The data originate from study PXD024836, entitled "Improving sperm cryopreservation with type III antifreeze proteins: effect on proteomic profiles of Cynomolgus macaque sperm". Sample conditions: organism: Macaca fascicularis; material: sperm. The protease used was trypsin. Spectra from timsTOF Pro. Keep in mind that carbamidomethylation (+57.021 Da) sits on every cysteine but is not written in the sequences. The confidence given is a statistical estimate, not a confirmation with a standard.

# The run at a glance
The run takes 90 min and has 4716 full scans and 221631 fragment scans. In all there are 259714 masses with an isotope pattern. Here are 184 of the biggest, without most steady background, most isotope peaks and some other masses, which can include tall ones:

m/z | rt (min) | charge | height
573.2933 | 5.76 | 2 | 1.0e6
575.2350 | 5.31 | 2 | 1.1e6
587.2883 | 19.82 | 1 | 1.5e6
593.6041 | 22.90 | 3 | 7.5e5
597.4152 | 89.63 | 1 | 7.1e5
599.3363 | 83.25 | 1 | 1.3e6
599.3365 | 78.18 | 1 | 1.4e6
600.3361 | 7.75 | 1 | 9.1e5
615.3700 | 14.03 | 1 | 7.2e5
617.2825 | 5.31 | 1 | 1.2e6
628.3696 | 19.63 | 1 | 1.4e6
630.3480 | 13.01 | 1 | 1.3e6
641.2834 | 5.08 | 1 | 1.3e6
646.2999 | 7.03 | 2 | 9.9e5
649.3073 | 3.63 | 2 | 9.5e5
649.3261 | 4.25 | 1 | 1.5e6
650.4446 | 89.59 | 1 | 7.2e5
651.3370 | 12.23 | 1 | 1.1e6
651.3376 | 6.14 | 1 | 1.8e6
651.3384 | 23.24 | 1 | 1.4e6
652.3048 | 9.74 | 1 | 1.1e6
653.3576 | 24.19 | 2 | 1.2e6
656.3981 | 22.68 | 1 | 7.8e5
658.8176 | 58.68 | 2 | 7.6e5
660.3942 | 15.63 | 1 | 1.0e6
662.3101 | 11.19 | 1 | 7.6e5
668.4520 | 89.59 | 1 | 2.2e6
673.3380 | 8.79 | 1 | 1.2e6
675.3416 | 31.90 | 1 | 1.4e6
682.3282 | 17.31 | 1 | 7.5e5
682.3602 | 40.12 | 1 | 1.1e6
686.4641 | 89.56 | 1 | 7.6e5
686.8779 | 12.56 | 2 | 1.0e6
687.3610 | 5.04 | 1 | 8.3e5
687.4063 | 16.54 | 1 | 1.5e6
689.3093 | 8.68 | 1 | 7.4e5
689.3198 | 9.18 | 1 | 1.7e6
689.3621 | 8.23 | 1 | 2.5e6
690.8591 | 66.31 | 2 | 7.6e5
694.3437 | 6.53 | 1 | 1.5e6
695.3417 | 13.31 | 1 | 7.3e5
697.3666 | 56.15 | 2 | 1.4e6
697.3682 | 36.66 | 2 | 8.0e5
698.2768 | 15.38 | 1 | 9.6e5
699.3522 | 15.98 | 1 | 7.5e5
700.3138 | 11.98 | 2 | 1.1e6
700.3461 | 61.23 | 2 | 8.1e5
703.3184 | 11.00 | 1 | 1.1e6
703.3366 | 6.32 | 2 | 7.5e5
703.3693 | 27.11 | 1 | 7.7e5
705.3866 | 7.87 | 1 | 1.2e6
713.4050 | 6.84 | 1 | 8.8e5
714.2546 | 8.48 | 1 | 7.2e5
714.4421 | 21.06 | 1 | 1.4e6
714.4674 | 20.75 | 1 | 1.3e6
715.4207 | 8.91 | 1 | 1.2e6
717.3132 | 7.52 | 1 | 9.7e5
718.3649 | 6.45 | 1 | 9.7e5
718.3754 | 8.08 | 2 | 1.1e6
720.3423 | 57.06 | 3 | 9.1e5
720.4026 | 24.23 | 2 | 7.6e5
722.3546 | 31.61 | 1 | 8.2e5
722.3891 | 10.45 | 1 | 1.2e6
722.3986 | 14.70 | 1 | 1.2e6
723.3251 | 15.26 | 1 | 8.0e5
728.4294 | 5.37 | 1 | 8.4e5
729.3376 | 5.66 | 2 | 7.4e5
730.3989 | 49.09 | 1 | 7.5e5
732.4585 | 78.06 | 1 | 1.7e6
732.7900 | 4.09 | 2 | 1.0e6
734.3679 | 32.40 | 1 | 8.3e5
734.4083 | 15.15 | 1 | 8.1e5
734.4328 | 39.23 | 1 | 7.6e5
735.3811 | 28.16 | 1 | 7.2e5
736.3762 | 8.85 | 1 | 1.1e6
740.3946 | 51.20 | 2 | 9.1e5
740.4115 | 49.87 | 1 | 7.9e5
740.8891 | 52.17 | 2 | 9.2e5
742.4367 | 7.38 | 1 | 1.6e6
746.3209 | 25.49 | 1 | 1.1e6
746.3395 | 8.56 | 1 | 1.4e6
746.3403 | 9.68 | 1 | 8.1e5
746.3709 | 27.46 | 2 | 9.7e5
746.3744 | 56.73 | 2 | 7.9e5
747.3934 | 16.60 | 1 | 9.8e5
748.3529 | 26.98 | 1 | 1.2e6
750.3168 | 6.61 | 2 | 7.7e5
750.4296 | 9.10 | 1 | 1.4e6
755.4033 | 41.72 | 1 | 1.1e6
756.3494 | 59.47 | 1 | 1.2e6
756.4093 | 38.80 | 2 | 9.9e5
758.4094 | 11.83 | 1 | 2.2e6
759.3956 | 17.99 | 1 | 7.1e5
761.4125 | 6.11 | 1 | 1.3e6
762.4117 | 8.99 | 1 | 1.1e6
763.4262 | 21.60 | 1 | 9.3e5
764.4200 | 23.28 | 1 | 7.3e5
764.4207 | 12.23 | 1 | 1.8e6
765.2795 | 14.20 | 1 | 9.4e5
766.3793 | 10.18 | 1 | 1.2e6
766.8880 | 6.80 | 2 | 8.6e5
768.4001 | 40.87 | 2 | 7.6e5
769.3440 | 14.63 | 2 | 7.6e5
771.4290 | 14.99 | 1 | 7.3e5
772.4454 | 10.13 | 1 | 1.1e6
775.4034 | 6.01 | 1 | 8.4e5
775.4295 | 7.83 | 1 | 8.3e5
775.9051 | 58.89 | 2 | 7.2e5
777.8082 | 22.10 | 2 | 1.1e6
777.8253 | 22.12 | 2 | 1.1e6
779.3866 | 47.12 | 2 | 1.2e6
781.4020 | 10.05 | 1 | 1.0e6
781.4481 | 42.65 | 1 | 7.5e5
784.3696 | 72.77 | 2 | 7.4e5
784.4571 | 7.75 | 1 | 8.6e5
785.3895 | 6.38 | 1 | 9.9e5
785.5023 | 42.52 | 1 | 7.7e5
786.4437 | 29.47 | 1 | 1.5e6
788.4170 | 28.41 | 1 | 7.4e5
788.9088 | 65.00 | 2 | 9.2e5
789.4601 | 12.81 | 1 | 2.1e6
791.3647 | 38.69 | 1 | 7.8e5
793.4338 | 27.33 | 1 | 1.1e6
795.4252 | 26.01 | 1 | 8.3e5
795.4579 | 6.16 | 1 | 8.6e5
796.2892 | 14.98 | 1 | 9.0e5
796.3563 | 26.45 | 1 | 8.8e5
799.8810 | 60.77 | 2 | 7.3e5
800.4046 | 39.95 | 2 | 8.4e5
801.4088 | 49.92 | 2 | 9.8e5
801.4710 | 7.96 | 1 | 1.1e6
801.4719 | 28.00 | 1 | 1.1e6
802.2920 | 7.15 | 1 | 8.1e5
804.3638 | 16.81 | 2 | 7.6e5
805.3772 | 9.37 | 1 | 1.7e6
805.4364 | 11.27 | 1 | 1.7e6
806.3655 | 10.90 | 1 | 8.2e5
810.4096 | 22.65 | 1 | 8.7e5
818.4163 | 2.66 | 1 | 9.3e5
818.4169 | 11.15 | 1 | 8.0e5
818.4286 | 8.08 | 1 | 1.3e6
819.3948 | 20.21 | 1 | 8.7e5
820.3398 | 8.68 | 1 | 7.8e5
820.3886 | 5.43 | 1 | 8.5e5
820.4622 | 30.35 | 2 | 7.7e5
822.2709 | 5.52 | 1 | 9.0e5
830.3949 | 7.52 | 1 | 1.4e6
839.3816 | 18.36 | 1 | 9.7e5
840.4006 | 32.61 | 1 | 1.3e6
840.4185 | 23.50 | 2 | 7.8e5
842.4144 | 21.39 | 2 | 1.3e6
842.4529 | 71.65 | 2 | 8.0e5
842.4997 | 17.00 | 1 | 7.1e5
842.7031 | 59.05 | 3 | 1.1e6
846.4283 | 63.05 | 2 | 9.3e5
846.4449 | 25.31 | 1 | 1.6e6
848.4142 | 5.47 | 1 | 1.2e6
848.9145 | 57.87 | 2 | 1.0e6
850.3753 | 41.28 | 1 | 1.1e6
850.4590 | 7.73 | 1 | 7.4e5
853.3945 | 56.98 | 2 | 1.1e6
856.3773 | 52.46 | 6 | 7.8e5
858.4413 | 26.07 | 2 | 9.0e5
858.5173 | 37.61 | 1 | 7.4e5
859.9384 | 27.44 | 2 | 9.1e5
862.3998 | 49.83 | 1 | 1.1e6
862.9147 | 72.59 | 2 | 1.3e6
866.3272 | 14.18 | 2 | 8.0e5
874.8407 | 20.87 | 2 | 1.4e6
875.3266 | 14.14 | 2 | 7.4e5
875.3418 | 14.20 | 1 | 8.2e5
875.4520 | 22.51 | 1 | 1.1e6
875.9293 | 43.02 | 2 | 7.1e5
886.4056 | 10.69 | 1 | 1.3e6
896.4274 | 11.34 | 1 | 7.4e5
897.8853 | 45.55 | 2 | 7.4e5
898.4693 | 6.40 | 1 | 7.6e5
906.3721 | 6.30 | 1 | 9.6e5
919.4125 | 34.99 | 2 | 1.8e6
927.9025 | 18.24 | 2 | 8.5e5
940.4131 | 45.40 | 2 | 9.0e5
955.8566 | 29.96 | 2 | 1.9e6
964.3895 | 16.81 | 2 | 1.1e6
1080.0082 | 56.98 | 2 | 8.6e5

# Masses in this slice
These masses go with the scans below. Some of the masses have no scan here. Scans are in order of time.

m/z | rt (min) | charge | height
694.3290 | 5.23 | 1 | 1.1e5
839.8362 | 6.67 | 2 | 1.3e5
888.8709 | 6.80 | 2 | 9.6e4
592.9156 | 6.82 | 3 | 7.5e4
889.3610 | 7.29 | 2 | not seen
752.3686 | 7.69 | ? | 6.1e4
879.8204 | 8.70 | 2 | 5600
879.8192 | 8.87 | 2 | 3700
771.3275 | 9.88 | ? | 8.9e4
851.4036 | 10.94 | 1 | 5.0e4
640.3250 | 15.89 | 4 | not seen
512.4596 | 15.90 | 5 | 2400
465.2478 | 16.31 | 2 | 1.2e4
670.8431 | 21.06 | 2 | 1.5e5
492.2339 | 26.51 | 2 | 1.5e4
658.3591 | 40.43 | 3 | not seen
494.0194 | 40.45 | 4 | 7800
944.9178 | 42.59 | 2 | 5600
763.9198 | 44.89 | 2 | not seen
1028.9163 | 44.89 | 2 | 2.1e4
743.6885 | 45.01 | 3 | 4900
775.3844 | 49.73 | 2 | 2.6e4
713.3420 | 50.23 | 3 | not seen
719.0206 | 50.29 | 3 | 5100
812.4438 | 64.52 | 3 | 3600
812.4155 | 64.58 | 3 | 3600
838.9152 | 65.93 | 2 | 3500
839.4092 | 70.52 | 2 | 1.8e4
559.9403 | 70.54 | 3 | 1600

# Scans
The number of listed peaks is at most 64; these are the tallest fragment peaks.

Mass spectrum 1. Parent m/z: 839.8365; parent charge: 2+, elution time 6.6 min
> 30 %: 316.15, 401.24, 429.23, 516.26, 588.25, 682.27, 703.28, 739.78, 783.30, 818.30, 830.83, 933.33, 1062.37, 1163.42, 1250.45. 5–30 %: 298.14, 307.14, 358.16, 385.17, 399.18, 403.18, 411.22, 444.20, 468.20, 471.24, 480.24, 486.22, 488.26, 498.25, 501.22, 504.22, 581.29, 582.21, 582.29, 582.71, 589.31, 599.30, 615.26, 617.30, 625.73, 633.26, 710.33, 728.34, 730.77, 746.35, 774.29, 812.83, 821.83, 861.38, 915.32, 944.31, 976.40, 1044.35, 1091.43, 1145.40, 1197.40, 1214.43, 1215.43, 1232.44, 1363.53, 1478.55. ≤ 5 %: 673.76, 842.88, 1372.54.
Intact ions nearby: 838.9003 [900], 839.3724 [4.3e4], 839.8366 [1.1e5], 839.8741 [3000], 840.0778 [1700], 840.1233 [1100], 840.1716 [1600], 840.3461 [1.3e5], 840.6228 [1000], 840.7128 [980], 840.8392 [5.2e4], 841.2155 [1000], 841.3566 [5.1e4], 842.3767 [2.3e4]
Match: LSDLSTEDDDSGHCK (confidence 99%)
Explained peaks: [(307.14, "y2 +CK"), (444.20, "y3 +H"), (501.22, "y4 +G"), (588.25, "y5 +S"), (703.28, "y6 +D"), (818.30, "y7 +D"), (933.33, "y8 +D"), (1062.37, "y9 +E"), (1163.42, "y10 +T"), (582.21, "y10++"), (1250.45, "y11 +S"), (625.73, "y11++"), (1363.53, "y12 +L"), (682.27, "y12++"), (1478.55, "y13 +D"), (739.78, "y13++"), (783.30, "y14++ +S"), (316.15, "b3 +LSD"), (429.23, "b4 +L"), (516.26, "b5 +S"), (617.30, "b6 +T"), (746.35, "b7 +E"), (861.38, "b8 +D"), (976.40, "b9 +D"), (1091.43, "b10 +D"), (1372.54, "b13 +SGH"), (915.32, "y8-H2O"), (1044.35, "y9-H2O"), (1145.40, "y10-H2O"), (1232.44, "y11-H2O"), (730.77, "y13-H2O++"), (774.29, "y14-H2O++"), (298.14, "b3-H2O"), (411.22, "b4-H2O"), (498.25, "b5-H2O"), (599.30, "b6-H2O"), (728.34, "b7-H2O"), (401.24, "a4"), (488.26, "a5"), (589.31, "a6"), (830.83, "parent-H2O++"), (403.18, "int. SDLS"), (582.71, "y10++ isotope")]

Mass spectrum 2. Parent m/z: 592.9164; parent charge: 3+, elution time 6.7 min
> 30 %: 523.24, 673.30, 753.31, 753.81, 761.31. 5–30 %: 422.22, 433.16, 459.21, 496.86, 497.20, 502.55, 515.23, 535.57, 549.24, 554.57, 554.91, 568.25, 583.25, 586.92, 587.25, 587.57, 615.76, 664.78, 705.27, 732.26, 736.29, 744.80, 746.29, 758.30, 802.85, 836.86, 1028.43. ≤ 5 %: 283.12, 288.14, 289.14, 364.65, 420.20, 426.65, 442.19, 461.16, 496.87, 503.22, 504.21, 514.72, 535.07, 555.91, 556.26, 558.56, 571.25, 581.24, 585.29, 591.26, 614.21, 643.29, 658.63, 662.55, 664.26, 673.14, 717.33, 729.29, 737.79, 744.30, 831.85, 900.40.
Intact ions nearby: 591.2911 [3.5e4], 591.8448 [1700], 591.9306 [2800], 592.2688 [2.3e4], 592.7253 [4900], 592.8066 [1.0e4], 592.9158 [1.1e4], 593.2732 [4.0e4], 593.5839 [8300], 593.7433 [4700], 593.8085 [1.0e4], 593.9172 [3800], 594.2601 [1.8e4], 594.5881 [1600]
Match: DGVCYHQRPDENMR (confidence 99%)
Explained peaks: [(420.20, "y3 +NMR"), (549.24, "y4 +E"), (664.26, "y5 +D"), (761.31, "y6 +P"), (459.21, "y7++ +R"), (523.24, "y8++ +Q"), (673.30, "y10++ +YH"), (753.31, "y11++ +C"), (502.55, "y11+++"), (802.85, "y12++ +V"), (535.57, "y12+++"), (554.57, "y13+++ +G"), (732.26, "b6"), (736.29, "b12++"), (288.14, "y2-H2O"), (744.30, "y6-NH3"), (900.40, "y7-NH3"), (1028.43, "y8-NH3"), (514.72, "y8-NH3++"), (583.25, "y9-NH3++"), (664.78, "y10-NH3++"), (744.80, "y11-NH3++"), (586.92, "parent-H2O+++"), (587.25, "parent-NH3+++"), (422.22, "int. HQR"), (753.81, "y11++ isotope")]

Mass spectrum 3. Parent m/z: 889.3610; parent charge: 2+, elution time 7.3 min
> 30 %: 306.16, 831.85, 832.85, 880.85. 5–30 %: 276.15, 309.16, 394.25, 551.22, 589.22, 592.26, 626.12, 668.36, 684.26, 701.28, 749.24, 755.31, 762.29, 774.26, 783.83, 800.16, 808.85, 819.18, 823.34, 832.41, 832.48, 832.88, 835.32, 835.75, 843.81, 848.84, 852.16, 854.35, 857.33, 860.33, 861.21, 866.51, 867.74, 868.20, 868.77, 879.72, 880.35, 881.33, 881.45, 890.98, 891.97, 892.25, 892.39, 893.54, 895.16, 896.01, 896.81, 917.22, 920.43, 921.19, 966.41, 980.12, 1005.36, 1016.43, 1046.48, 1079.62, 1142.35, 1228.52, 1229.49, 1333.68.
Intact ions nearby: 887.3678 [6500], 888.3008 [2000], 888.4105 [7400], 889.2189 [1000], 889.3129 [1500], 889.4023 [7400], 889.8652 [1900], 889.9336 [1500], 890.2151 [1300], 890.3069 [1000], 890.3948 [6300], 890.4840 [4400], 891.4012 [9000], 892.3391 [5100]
Match: DGVCYHQRPDEN(+0.98)MR (confidence 98%)
Explained peaks: [(306.16, "y2 +MR"), (762.29, "y6"), (592.26, "y9++ +HQR"), (831.85, "y13++"), (860.33, "b7"), (1016.43, "b8 +R"), (1228.52, "b10 +PD"), (823.34, "y13-NH3++"), (880.35, "parent-H2O++"), (880.85, "parent-NH3++")]

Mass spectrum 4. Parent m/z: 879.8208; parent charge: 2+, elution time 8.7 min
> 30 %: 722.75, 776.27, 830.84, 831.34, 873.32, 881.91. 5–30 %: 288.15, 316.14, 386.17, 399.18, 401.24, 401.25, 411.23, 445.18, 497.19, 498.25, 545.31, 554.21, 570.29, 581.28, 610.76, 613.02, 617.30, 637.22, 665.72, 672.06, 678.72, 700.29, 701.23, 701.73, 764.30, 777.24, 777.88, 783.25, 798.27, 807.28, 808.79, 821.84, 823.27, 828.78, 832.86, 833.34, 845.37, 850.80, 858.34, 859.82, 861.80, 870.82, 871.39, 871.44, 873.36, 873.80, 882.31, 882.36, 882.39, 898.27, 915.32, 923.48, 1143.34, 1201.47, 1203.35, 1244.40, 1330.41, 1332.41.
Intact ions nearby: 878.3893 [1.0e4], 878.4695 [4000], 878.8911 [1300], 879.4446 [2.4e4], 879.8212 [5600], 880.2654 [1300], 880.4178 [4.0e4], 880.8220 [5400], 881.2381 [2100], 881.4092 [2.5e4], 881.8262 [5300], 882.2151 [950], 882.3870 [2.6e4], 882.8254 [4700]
Against scan 1, this peptide measures about 79.97 Da heavier. Shared peaks include scan 1's b3 and b6. Shifted by that mass, divided by the ion's charge: scan 1's y6 to 783.25, y7 to 898.27, y11 to 1330.41, y11++ to 665.72, y14++ to 823.27.
Match: LSDLSTEDDDS(+79.97)GHCK (confidence 65%)
Explained peaks: [(783.25, "y6"), (898.27, "y7 +D"), (1330.41, "y11"), (665.72, "y11++"), (823.27, "y14++ +SDL"), (316.14, "b3 +LSD"), (617.30, "b6 +LST"), (915.32, "y8-H3PO4"), (498.25, "b5-H2O"), (288.15, "a3"), (830.84, "parent-H3PO4++"), (870.82, "parent-H2O++"), (831.34, "parent-H3PO4++ isotope")]

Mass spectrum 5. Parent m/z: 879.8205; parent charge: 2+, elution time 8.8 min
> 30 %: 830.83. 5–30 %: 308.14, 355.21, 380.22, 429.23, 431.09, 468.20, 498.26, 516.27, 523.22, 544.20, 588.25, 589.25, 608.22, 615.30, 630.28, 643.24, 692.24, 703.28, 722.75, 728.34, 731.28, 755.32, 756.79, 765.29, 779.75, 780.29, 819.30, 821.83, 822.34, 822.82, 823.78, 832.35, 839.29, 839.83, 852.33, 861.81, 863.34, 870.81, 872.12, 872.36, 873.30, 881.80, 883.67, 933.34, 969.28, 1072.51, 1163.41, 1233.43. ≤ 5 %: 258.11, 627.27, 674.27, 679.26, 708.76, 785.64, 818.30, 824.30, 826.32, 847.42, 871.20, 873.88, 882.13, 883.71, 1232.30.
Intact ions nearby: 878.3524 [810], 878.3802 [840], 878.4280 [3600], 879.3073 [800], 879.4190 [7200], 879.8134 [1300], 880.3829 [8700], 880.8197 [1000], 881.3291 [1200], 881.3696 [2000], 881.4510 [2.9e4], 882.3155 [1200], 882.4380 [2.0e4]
Relative to scan 1, the neutral mass is about 79.97 Da heavier. Shared peaks include that scan's b4, y5, y6, y7, y8 and y10. Shifted by that mass, divided by the ion's charge: that scan's b7 to 826.32, y13++ to 779.75.
Match: LSDLS(+79.97)TEDDDSGHCK (confidence 70%); LS(+79.97)DLSTEDDDSGHCK (confidence 10%)
Positional isomers that this scan does not fully resolve.
Explained peaks (best match): [(588.25, "y5"), (703.28, "y6 +D"), (818.30, "y7 +D"), (933.34, "y8 +D"), (1163.41, "y10 +TE"), (779.75, "y13++ +DLS(+79.97)"), (429.23, "b4"), (826.32, "b7 +S(+79.97)TE"), (498.26, "b5-H3PO4"), (679.26, "b6-H2O"), (728.34, "b7-H3PO4"), (830.83, "parent-H3PO4++"), (870.81, "parent-H2O++")]

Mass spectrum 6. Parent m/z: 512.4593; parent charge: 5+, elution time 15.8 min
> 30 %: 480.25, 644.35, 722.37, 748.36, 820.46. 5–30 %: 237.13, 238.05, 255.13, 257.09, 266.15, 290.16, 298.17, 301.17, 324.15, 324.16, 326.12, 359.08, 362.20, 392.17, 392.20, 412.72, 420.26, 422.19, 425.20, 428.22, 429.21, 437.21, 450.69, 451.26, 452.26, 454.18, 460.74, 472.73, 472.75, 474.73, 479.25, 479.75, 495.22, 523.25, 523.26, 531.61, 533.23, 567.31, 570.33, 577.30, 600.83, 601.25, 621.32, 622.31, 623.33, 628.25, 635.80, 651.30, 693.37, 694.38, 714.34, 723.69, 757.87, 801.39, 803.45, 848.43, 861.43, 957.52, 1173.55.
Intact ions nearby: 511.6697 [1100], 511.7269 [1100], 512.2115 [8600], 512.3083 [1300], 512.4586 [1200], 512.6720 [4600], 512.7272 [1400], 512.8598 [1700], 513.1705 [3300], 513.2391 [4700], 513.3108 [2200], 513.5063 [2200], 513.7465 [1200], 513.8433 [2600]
Match: TPVSSLHPEPPESGVSHPRPEPPK (confidence 90%)
Explained peaks: [(567.31, "y5"), (820.46, "y7 +PR"), (957.52, "y8 +H"), (600.83, "y11++ +GVS"), (644.35, "y12++ +S"), (298.17, "b3 +TPV"), (722.37, "b7"), (474.73, "b9++ +PE"), (523.26, "b10++ +P"), (757.87, "b15++"), (801.39, "b16++ +S"), (803.45, "y7-NH3"), (861.43, "y16-H2O++"), (480.25, "int. PRPE"), (577.30, "int. PRPEP")]

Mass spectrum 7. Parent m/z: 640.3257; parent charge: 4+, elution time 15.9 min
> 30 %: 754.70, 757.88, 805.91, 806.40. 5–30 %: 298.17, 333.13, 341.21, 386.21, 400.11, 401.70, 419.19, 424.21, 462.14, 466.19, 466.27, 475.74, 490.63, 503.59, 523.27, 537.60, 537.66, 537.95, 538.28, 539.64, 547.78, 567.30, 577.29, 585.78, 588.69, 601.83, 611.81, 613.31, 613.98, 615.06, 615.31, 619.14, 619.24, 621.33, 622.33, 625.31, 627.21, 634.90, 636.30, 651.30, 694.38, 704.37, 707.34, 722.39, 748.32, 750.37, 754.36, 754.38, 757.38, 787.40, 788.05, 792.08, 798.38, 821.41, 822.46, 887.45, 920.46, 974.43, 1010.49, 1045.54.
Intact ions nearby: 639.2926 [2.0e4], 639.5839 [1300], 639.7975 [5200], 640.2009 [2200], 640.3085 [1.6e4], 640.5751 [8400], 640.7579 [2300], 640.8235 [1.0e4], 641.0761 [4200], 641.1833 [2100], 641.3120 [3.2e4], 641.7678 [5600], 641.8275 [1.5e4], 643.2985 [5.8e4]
Same neutral mass as scan 6, in a different charge state and at about the same time. The peaks in common include that scan's b3, b7, b10++, b15++ and y5.
Match: TPVSSLHPEPPESGVSHPRPEPPK (confidence 90%)
Explained peaks: [(341.21, "y3 +PPK"), (567.30, "y5 +PE"), (757.38, "y14++"), (805.91, "y15++ +P"), (537.60, "y15+++"), (754.38, "y21+++"), (787.40, "y22+++ +V"), (298.17, "b3 +TPV"), (722.39, "b7"), (1045.54, "b10 +PEP"), (523.27, "b10++"), (636.30, "b12++ +PE"), (757.88, "b15++ +SGV"), (704.37, "b7-H2O"), (694.38, "a7"), (621.33, "int. PVSSLH"), (754.70, "y21+++ isotope")]

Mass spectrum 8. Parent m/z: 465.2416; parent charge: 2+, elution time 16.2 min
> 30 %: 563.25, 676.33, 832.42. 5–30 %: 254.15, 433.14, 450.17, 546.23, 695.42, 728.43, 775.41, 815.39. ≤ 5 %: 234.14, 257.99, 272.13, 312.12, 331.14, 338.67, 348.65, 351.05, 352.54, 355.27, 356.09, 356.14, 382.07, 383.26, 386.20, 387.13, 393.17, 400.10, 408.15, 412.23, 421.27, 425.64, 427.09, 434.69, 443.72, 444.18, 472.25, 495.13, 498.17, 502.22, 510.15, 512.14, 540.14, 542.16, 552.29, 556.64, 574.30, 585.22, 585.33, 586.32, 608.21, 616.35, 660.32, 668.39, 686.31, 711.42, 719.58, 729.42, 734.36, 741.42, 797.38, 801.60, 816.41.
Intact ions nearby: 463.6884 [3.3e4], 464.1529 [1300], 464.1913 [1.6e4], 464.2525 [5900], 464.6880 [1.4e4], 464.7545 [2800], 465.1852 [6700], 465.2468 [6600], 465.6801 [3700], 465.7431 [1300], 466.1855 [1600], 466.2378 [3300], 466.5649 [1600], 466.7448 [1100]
Match: PGVLLCDR (confidence 99%)
Explained peaks: [(450.17, "y3 +CDR"), (563.25, "y4 +L"), (676.33, "y5 +L"), (338.67, "y5++"), (775.41, "y6 +V"), (832.42, "y7 +G"), (254.15, "b3 +PGV"), (272.13, "y2-H2O"), (433.14, "y3-NH3"), (546.23, "y4-NH3"), (815.39, "y7-NH3"), (383.26, "int. GVLL")]

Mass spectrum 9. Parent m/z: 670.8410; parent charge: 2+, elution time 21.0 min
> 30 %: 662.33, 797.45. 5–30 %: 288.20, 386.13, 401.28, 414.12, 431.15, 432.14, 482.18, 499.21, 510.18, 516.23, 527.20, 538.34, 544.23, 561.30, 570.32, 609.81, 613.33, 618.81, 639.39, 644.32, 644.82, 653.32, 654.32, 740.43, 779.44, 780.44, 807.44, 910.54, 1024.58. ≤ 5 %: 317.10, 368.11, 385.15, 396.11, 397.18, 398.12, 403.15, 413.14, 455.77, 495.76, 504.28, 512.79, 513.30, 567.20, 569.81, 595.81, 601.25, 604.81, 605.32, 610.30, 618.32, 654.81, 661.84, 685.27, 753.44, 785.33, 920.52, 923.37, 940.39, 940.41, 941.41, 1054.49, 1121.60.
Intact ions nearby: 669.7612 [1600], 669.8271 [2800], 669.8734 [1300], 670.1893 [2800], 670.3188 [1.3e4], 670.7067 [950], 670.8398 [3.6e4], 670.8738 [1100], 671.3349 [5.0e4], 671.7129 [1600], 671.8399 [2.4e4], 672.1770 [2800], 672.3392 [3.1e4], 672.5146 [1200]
Match: DSNNLGTTHLLR (confidence 99%)
Explained peaks: [(288.20, "y2 +LR"), (401.28, "y3 +L"), (538.34, "y4 +H"), (639.39, "y5 +T"), (740.43, "y6 +T"), (797.45, "y7 +G"), (910.54, "y8 +L"), (455.77, "y8++"), (1024.58, "y9 +N"), (512.79, "y9++"), (569.81, "y10++ +N"), (613.33, "y11++ +S"), (317.10, "b3 +DSN"), (431.15, "b4 +N"), (544.23, "b5 +L"), (601.25, "b6 +G"), (940.41, "b9 +TTH"), (779.44, "y7-H2O"), (504.28, "y9-NH3++"), (1121.60, "y10-NH3"), (561.30, "y10-NH3++"), (604.81, "y11-NH3++"), (413.14, "b4-H2O"), (414.12, "b4-NH3"), (527.20, "b5-NH3"), (685.27, "b7-NH3"), (785.33, "b8-H2O"), (923.37, "b9-NH3"), (403.15, "a4"), (516.23, "a5"), (661.84, "parent-H2O++"), (662.33, "parent-NH3++"), (397.18, "int. GTTH"), (570.32, "y10++ isotope")]

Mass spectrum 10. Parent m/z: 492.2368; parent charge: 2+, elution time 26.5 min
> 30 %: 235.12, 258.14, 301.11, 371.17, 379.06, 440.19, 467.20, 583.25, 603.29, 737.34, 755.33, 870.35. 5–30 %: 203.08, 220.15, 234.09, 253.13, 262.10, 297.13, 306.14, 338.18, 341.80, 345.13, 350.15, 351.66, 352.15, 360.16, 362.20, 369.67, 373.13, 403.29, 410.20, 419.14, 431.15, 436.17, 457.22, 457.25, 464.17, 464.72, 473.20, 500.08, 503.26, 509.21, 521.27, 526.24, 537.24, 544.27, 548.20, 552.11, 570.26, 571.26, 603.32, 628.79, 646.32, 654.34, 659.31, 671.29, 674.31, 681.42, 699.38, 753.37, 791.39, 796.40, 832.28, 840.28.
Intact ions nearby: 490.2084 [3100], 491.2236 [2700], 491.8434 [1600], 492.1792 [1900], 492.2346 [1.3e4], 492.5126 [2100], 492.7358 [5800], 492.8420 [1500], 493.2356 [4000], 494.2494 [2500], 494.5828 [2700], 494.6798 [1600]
Match: FVGPGCLPH (confidence 50%)
Explained peaks: [(253.13, "y2 +PH"), (526.24, "y4 +CL"), (583.25, "y5 +G"), (737.34, "y7 +GP"), (235.12, "y2-H2O")]

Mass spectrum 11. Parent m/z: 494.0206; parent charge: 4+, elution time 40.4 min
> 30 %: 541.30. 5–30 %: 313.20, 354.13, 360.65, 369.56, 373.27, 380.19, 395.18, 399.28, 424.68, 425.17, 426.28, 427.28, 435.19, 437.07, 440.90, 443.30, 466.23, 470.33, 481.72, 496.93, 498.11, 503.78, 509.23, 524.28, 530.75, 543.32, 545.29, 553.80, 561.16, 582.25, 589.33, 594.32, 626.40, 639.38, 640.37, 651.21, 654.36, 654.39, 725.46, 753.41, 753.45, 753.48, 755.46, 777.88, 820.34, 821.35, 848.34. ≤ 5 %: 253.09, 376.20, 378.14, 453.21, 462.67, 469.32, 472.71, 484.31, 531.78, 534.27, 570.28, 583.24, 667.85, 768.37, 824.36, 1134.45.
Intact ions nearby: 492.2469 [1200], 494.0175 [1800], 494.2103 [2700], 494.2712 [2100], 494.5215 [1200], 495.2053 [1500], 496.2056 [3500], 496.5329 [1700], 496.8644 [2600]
Match: RVGIDLVHDTVEHELIK (confidence 99%)
Explained peaks: [(639.38, "y5"), (426.28, "b4"), (541.30, "b5 +D"), (654.39, "b6 +L"), (753.45, "b7 +V"), (553.80, "b10++ +HDT"), (667.85, "b12++ +VE"), (534.27, "b14+++ +HE"), (484.31, "y4-H2O"), (376.20, "y6-NH3++"), (524.28, "b5-NH3"), (594.32, "b11-H2O++"), (725.46, "a7"), (380.19, "int. HEL")]

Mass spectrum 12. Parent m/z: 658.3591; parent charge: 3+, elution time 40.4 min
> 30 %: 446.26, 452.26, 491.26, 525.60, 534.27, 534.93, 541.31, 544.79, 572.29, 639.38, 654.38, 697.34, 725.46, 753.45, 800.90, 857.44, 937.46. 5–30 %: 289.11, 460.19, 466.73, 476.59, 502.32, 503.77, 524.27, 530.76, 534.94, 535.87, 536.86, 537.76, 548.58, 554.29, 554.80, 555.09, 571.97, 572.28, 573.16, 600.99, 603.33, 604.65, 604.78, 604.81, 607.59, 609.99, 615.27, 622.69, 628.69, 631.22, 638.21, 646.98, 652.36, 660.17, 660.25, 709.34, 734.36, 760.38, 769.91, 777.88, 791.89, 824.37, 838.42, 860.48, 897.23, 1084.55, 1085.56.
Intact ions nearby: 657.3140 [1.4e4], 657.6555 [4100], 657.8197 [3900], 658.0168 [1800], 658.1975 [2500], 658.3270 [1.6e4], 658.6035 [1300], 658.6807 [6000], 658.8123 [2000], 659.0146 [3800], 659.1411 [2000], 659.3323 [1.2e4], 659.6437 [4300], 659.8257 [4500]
The same neutral mass as scan 11, in a different charge state and at about the same time. Recurring here: that scan's b5, b6, b7 and y5.
Match: RVGIDLVHDTVEHELIK (confidence 99%)
Explained peaks: [(502.32, "y4"), (639.38, "y5 +H"), (554.29, "y14+++"), (541.31, "b5"), (654.38, "b6 +L"), (753.45, "b7 +V"), (603.33, "b11++"), (800.90, "b14++ +EHE"), (857.44, "b15++ +L"), (524.27, "b5-NH3"), (544.79, "b10-H2O++"), (791.89, "b14-H2O++"), (725.46, "a7"), (652.36, "parent-H2O+++")]

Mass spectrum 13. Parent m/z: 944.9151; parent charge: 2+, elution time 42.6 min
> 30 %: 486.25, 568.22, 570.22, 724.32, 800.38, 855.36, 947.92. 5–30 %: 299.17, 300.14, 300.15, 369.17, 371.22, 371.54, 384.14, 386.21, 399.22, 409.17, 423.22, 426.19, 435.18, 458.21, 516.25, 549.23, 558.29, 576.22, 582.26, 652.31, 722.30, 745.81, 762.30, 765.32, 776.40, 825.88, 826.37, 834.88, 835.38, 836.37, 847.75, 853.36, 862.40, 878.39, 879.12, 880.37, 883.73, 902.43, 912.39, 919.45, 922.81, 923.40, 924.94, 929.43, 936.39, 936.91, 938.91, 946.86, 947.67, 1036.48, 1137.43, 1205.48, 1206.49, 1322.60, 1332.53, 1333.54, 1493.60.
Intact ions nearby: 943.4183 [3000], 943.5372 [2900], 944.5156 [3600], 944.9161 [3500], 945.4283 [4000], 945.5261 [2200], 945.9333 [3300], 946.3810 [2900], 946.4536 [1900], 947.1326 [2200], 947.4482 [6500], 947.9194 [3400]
Match: LADVSAQDFSMRPSYSD (confidence 99%)
Explained peaks: [(384.14, "y3 +YSD"), (568.22, "y5 +PS"), (724.32, "y6 +R"), (855.36, "y7 +M"), (1332.53, "y11"), (745.81, "y13++ +SA"), (300.15, "b3 +LAD"), (399.22, "b4 +V"), (486.25, "b5 +S"), (800.38, "b8 +AQD"), (834.88, "b15++"), (878.39, "b16++ +S"), (929.43, "b9-H2O"), (652.31, "b12-H2O++"), (825.88, "b15-H2O++"), (826.37, "b15-NH3++"), (936.39, "parent-NH3++"), (435.18, "int. PSYS"), (1333.54, "y11 isotope")]

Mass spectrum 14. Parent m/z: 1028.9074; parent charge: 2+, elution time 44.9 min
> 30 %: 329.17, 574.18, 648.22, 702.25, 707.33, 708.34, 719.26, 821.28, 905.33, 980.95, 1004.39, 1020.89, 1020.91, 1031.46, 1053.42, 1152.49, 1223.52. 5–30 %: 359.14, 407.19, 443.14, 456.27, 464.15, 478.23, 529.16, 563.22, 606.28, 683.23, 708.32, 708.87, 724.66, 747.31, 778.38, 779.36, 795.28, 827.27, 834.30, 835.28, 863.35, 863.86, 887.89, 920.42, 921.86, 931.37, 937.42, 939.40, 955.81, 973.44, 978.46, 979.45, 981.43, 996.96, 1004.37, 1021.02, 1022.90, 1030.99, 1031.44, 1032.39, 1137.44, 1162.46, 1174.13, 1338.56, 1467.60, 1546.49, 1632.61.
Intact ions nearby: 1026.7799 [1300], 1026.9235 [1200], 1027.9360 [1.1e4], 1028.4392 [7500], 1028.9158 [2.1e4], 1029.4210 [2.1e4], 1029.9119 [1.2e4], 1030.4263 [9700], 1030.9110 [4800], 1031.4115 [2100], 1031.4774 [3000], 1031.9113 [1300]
Match: SEDMQQDAVDCATQAMEK (confidence 99%)
Explained peaks: [(407.19, "y3 +MEK"), (478.23, "y4 +A"), (606.28, "y5 +Q"), (707.33, "y6 +T"), (778.38, "y7 +A"), (1053.42, "y9 +DC"), (1152.49, "y10 +V"), (1223.52, "y11 +A"), (1338.56, "y12 +D"), (863.35, "y15++ +MQQ"), (719.26, "b6"), (834.30, "b7 +D"), (905.33, "b8 +A"), (1004.39, "b9 +V"), (574.18, "b5-NH3"), (702.25, "b6-NH3"), (1632.61, "b15-H2O"), (863.86, "y15++ isotope")]

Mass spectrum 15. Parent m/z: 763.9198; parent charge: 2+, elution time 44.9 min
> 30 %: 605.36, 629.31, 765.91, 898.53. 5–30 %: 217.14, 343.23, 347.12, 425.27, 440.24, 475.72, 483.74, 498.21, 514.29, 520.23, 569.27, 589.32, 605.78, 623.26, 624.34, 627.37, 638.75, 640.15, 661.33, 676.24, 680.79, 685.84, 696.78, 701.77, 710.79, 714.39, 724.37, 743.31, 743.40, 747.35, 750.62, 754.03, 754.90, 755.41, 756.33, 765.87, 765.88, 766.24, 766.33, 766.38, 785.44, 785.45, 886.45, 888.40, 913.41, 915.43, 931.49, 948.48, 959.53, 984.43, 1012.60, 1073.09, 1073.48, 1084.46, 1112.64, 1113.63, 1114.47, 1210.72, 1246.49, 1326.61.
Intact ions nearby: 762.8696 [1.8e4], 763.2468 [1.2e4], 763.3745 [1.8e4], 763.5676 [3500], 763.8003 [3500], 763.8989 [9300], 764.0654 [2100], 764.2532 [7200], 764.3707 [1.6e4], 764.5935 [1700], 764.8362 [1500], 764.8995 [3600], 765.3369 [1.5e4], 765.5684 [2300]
Match: TSEPTLIGTLGNPVK (confidence 75%)
Explained peaks: [(343.23, "y3 +PVK"), (514.29, "y5 +GN"), (627.37, "y6 +L"), (785.45, "y8 +GT"), (898.53, "y9 +I"), (1112.64, "y11 +TL"), (605.36, "y12++ +P"), (629.31, "b6"), (440.24, "y4-NH3"), (498.21, "b5-H2O"), (724.37, "b7-H2O"), (754.90, "parent-H2O++"), (755.41, "parent-NH3++"), (425.27, "int. PTLI")]

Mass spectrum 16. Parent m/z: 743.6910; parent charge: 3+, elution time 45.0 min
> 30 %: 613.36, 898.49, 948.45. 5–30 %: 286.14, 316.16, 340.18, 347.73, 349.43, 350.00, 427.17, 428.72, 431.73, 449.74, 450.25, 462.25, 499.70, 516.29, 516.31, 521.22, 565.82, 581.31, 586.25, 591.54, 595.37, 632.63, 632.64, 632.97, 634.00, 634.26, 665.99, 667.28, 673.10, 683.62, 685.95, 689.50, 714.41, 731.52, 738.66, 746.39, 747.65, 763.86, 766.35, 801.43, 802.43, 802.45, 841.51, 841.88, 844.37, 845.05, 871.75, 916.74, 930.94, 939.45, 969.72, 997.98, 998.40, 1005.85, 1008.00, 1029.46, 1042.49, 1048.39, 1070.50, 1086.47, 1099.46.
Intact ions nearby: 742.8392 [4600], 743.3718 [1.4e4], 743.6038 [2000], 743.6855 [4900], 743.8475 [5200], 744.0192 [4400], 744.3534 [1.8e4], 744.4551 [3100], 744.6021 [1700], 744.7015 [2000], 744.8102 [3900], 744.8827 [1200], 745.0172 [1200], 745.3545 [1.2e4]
Match: FSVPVQHFCGGDPSTPIEVR (confidence 90%)
Explained peaks: [(516.31, "y4"), (613.36, "y5 +P"), (714.41, "y6 +T"), (801.43, "y7 +S"), (898.49, "y8 +P"), (449.74, "y8++"), (948.45, "y17++"), (997.98, "y18++ +V"), (841.88, "y15-NH3++"), (939.45, "y17-H2O++"), (316.16, "b3-H2O"), (286.14, "int. PST")]

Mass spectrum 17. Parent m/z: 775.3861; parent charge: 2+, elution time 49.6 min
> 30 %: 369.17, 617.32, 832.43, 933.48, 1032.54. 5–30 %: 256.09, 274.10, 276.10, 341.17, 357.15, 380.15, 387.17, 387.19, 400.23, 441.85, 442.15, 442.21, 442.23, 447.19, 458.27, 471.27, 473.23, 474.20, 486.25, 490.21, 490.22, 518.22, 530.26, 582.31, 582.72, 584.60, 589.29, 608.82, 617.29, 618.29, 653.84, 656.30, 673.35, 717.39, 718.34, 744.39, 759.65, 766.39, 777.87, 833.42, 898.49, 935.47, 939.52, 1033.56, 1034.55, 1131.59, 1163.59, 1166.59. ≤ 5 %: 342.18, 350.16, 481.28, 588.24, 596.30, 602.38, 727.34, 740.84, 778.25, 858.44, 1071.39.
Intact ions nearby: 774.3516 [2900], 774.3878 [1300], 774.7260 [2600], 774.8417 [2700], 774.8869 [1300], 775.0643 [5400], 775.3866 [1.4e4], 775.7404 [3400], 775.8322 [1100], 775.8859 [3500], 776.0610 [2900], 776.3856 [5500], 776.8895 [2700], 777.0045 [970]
Match: DASLMVTN(+0.98)DGATILK (confidence 85%)
Explained peaks: [(602.38, "y6"), (832.43, "y8 +N(+0.98)D"), (933.48, "y9 +T"), (1032.54, "y10 +V"), (1163.59, "y11 +M"), (274.10, "b3 +DAS"), (387.19, "b4 +L"), (518.22, "b5 +M"), (617.29, "b6 +V"), (718.34, "b7 +T"), (673.35, "y13-H2O++"), (256.09, "b3-H2O"), (369.17, "b4-H2O"), (589.29, "a6"), (447.19, "int. MVTN(+0.98)")]

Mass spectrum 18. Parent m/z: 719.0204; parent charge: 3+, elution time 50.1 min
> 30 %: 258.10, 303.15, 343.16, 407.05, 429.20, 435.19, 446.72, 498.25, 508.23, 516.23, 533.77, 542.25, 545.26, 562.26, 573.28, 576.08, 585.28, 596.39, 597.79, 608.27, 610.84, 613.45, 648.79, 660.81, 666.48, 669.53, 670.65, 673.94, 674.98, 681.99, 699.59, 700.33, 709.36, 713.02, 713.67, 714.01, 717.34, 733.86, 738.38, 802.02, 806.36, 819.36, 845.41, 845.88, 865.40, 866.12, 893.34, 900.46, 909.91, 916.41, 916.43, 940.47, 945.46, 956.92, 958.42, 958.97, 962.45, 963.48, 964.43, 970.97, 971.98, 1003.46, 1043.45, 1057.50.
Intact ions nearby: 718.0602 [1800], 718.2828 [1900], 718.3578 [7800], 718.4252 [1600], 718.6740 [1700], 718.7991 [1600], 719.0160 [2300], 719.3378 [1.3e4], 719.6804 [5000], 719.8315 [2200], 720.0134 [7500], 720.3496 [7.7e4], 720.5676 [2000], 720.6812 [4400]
Match: QHLSNHVTNSLADLEAFMK (confidence 60%)
Explained peaks: [(738.38, "y6"), (845.41, "y15++"), (945.46, "y17++ +LS"), (717.34, "b6"), (709.36, "b13++"), (608.27, "y5-NH3"), (562.26, "b5-H2O"), (700.33, "b13-H2O++"), (713.02, "parent-H2O+++")]

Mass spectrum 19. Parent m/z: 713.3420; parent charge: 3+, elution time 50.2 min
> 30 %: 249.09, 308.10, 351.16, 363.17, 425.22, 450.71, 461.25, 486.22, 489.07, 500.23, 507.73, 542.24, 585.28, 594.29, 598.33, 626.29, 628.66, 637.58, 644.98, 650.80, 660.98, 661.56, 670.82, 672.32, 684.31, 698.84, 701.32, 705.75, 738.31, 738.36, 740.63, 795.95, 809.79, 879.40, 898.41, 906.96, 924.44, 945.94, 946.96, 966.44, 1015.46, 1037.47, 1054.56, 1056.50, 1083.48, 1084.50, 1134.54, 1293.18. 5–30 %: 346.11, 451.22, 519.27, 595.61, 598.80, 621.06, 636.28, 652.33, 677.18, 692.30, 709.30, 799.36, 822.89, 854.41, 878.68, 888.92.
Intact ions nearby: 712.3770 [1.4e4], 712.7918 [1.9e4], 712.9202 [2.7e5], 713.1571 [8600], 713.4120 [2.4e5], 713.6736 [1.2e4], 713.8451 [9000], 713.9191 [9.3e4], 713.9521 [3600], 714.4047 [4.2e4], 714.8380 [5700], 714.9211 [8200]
Match: (-17.03)-QHLSNHVTNSLADLEAFMK (confidence 90%)
Explained peaks: [(425.22, "y3 +FMK"), (738.36, "y6 +LEA"), (924.44, "y8 +AD"), (519.27, "y9++ +L"), (888.92, "y16++"), (249.09, "b2 +(-17.03)-QH"), (799.36, "b7"), (450.71, "b8++ +T"), (507.73, "b9++ +N"), (1083.48, "b10-H2O"), (542.24, "b10-H2O++"), (598.80, "b11-H2O++"), (692.30, "b13-NH3++")]

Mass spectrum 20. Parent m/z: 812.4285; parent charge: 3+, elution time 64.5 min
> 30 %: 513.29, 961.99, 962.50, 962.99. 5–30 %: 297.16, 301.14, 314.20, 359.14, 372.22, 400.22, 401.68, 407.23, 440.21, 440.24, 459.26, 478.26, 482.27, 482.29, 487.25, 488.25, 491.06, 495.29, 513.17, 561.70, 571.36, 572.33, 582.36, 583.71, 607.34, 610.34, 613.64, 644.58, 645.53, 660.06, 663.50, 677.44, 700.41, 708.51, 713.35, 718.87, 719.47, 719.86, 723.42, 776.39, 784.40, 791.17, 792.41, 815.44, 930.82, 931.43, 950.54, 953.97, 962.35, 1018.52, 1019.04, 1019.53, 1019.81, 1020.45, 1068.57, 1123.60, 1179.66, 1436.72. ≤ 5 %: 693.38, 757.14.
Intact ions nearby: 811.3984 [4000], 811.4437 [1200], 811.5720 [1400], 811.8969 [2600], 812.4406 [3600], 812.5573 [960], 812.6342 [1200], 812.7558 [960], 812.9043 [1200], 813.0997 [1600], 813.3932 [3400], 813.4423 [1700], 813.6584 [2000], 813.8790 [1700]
Match: TAQVLPFLEPCTQQVLGAHIGR (confidence 90%)
Explained peaks: [(482.29, "y4"), (610.34, "y6 +GA"), (723.42, "y7 +L"), (950.54, "y9 +QV"), (1179.66, "y11 +TQ"), (1436.72, "y13 +PC"), (718.87, "y13++"), (961.99, "y17++"), (1018.52, "y18++ +L"), (301.14, "b3 +TAQ"), (400.22, "b4 +V"), (513.29, "b5 +L"), (297.16, "y6-NH3++"), (1123.60, "y20-NH3++"), (495.29, "b5-H2O"), (372.22, "a4"), (359.14, "int. PCT")]

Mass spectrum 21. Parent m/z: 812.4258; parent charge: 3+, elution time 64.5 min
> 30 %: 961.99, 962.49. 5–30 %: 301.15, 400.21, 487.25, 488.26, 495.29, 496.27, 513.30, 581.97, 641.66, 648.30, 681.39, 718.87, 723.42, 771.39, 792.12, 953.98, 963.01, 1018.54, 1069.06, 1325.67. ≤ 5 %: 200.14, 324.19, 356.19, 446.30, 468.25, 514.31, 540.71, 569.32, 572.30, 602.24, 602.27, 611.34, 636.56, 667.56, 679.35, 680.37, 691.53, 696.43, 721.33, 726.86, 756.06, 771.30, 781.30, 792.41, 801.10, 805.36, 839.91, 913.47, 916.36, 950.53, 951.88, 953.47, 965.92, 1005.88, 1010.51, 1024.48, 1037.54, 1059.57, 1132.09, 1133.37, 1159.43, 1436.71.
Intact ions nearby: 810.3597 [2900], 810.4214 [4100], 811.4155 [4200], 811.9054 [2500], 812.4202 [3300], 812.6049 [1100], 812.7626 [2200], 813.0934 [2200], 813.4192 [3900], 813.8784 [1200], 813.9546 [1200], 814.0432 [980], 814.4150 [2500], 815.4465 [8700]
Same precursor as scan 20 and at about the same time. Shared peaks include that scan's b4, b5, y7, y9, y13, y13++, y17++ and y18++.
Match: TAQVLPFLEPCTQQVLGAHIGR (confidence 90%)
Explained peaks: [(723.42, "y7"), (950.53, "y9 +QV"), (1436.71, "y13"), (718.87, "y13++"), (913.47, "y16++ +FLE"), (961.99, "y17++ +P"), (1018.54, "y18++ +L"), (1132.09, "y20++ +QV"), (301.15, "b3 +TAQ"), (400.21, "b4 +V"), (513.30, "b5 +L"), (953.47, "y17-NH3++"), (1059.57, "y19-NH3++"), (495.29, "b5-H2O"), (496.27, "b5-NH3"), (1037.54, "b19-NH3++"), (487.25, "int. PFLE"), (953.98, "y17-NH3++ isotope"), (962.49, "y17++ isotope")]

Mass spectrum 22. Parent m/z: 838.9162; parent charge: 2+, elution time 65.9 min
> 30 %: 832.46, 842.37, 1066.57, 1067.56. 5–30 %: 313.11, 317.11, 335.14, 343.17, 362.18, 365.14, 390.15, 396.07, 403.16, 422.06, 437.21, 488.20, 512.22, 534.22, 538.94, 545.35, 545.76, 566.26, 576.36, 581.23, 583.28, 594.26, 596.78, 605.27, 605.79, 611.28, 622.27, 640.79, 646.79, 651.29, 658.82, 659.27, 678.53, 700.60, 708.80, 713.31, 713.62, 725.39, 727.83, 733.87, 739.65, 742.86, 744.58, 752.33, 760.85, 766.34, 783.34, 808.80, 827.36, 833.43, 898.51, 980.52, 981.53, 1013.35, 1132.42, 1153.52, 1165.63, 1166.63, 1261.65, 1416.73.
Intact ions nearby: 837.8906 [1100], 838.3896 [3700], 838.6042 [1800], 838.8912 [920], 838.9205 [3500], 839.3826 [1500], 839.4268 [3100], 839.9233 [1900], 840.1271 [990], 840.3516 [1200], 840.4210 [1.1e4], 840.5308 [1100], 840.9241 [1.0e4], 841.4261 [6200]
Match: YSNFVSFPLYLNGR (confidence 90%)
Explained peaks: [(832.46, "y7"), (1066.57, "y9 +SF"), (1165.63, "y10 +V"), (365.14, "b3 +YSN"), (512.22, "b4 +F"), (611.28, "b5 +V"), (594.26, "b5-NH3"), (827.36, "b7-H2O"), (583.28, "a5"), (1067.56, "y9 isotope")]

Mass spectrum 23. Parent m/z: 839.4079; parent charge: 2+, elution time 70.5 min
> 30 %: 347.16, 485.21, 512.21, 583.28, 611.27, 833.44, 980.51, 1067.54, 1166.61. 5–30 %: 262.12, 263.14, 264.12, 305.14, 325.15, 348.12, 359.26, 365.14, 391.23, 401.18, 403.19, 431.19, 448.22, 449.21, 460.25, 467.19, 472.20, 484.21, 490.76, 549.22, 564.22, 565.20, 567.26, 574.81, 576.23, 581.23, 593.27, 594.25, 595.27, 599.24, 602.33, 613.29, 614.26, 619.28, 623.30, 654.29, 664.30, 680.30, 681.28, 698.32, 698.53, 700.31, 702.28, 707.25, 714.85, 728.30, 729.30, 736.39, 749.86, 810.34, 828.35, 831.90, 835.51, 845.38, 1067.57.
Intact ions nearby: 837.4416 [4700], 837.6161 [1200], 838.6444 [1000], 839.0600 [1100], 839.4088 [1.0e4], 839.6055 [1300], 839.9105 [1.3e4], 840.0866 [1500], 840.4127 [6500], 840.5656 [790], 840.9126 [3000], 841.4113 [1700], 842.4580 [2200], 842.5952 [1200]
Relative to scan 22, the neutral mass is about 0.98 Da heavier. The peaks in common include that scan's b3, b4 and b5. Shifted by that mass: that scan's y7 to 833.44, y9 to 1067.54, y10 to 1166.61.
Match: YSNFVSFPLYLN(+0.98)GR (confidence 95%)
Explained peaks: [(347.16, "y3 +N(+0.98)GR"), (460.25, "y4 +L"), (623.30, "y5 +Y"), (736.39, "y6 +L"), (833.44, "y7 +P"), (980.51, "y8 +F"), (490.76, "y8++"), (1067.54, "y9 +S"), (1166.61, "y10 +V"), (365.14, "b3 +YSN"), (512.21, "b4 +F"), (611.27, "b5 +V"), (845.38, "b7 +SF"), (574.81, "y10-H2O++"), (348.12, "b3-NH3"), (593.27, "b5-H2O"), (594.25, "b5-NH3"), (680.30, "b6-H2O"), (681.28, "b6-NH3"), (828.35, "b7-NH3"), (484.21, "a4"), (583.28, "a5"), (262.12, "int. NF"), (448.22, "int. SNFV")]

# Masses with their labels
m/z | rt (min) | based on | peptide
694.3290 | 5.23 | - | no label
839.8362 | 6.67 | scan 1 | LSDLSTEDDDSGHCK
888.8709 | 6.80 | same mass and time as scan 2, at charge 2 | DGVCYHQRPDENMR
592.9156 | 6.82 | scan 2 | DGVCYHQRPDENMR
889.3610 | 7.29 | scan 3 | DGVCYHQRPDEN(+0.98)MR
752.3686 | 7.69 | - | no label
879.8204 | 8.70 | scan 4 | LSDLSTEDDDS(+79.97)GHCK (uncertain)
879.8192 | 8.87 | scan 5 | LSDLS(+79.97)TEDDDSGHCK (site uncertain)
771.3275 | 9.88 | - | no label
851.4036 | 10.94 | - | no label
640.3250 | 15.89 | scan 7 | TPVSSLHPEPPESGVSHPRPEPPK
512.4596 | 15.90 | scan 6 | TPVSSLHPEPPESGVSHPRPEPPK
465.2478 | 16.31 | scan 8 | PGVLLCDR
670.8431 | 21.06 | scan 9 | DSNNLGTTHLLR
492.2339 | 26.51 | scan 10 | FVGPGCLPH (uncertain)
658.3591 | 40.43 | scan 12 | RVGIDLVHDTVEHELIK
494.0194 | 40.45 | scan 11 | RVGIDLVHDTVEHELIK
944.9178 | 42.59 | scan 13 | LADVSAQDFSMRPSYSD
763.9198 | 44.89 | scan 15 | TSEPTLIGTLGNPVK (uncertain)
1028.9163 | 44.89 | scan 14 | SEDMQQDAVDCATQAMEK
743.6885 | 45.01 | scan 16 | FSVPVQHFCGGDPSTPIEVR
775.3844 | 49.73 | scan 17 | DASLMVTN(+0.98)DGATILK
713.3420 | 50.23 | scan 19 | (-17.03)-QHLSNHVTNSLADLEAFMK
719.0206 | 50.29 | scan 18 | QHLSNHVTNSLADLEAFMK (uncertain)
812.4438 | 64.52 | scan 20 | TAQVLPFLEPCTQQVLGAHIGR
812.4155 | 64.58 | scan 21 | TAQVLPFLEPCTQQVLGAHIGR
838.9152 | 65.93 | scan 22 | YSNFVSFPLYLNGR
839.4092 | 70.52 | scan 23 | YSNFVSFPLYLN(+0.98)GR
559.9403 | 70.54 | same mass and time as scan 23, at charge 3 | YSNFVSFPLYLN(+0.98)GR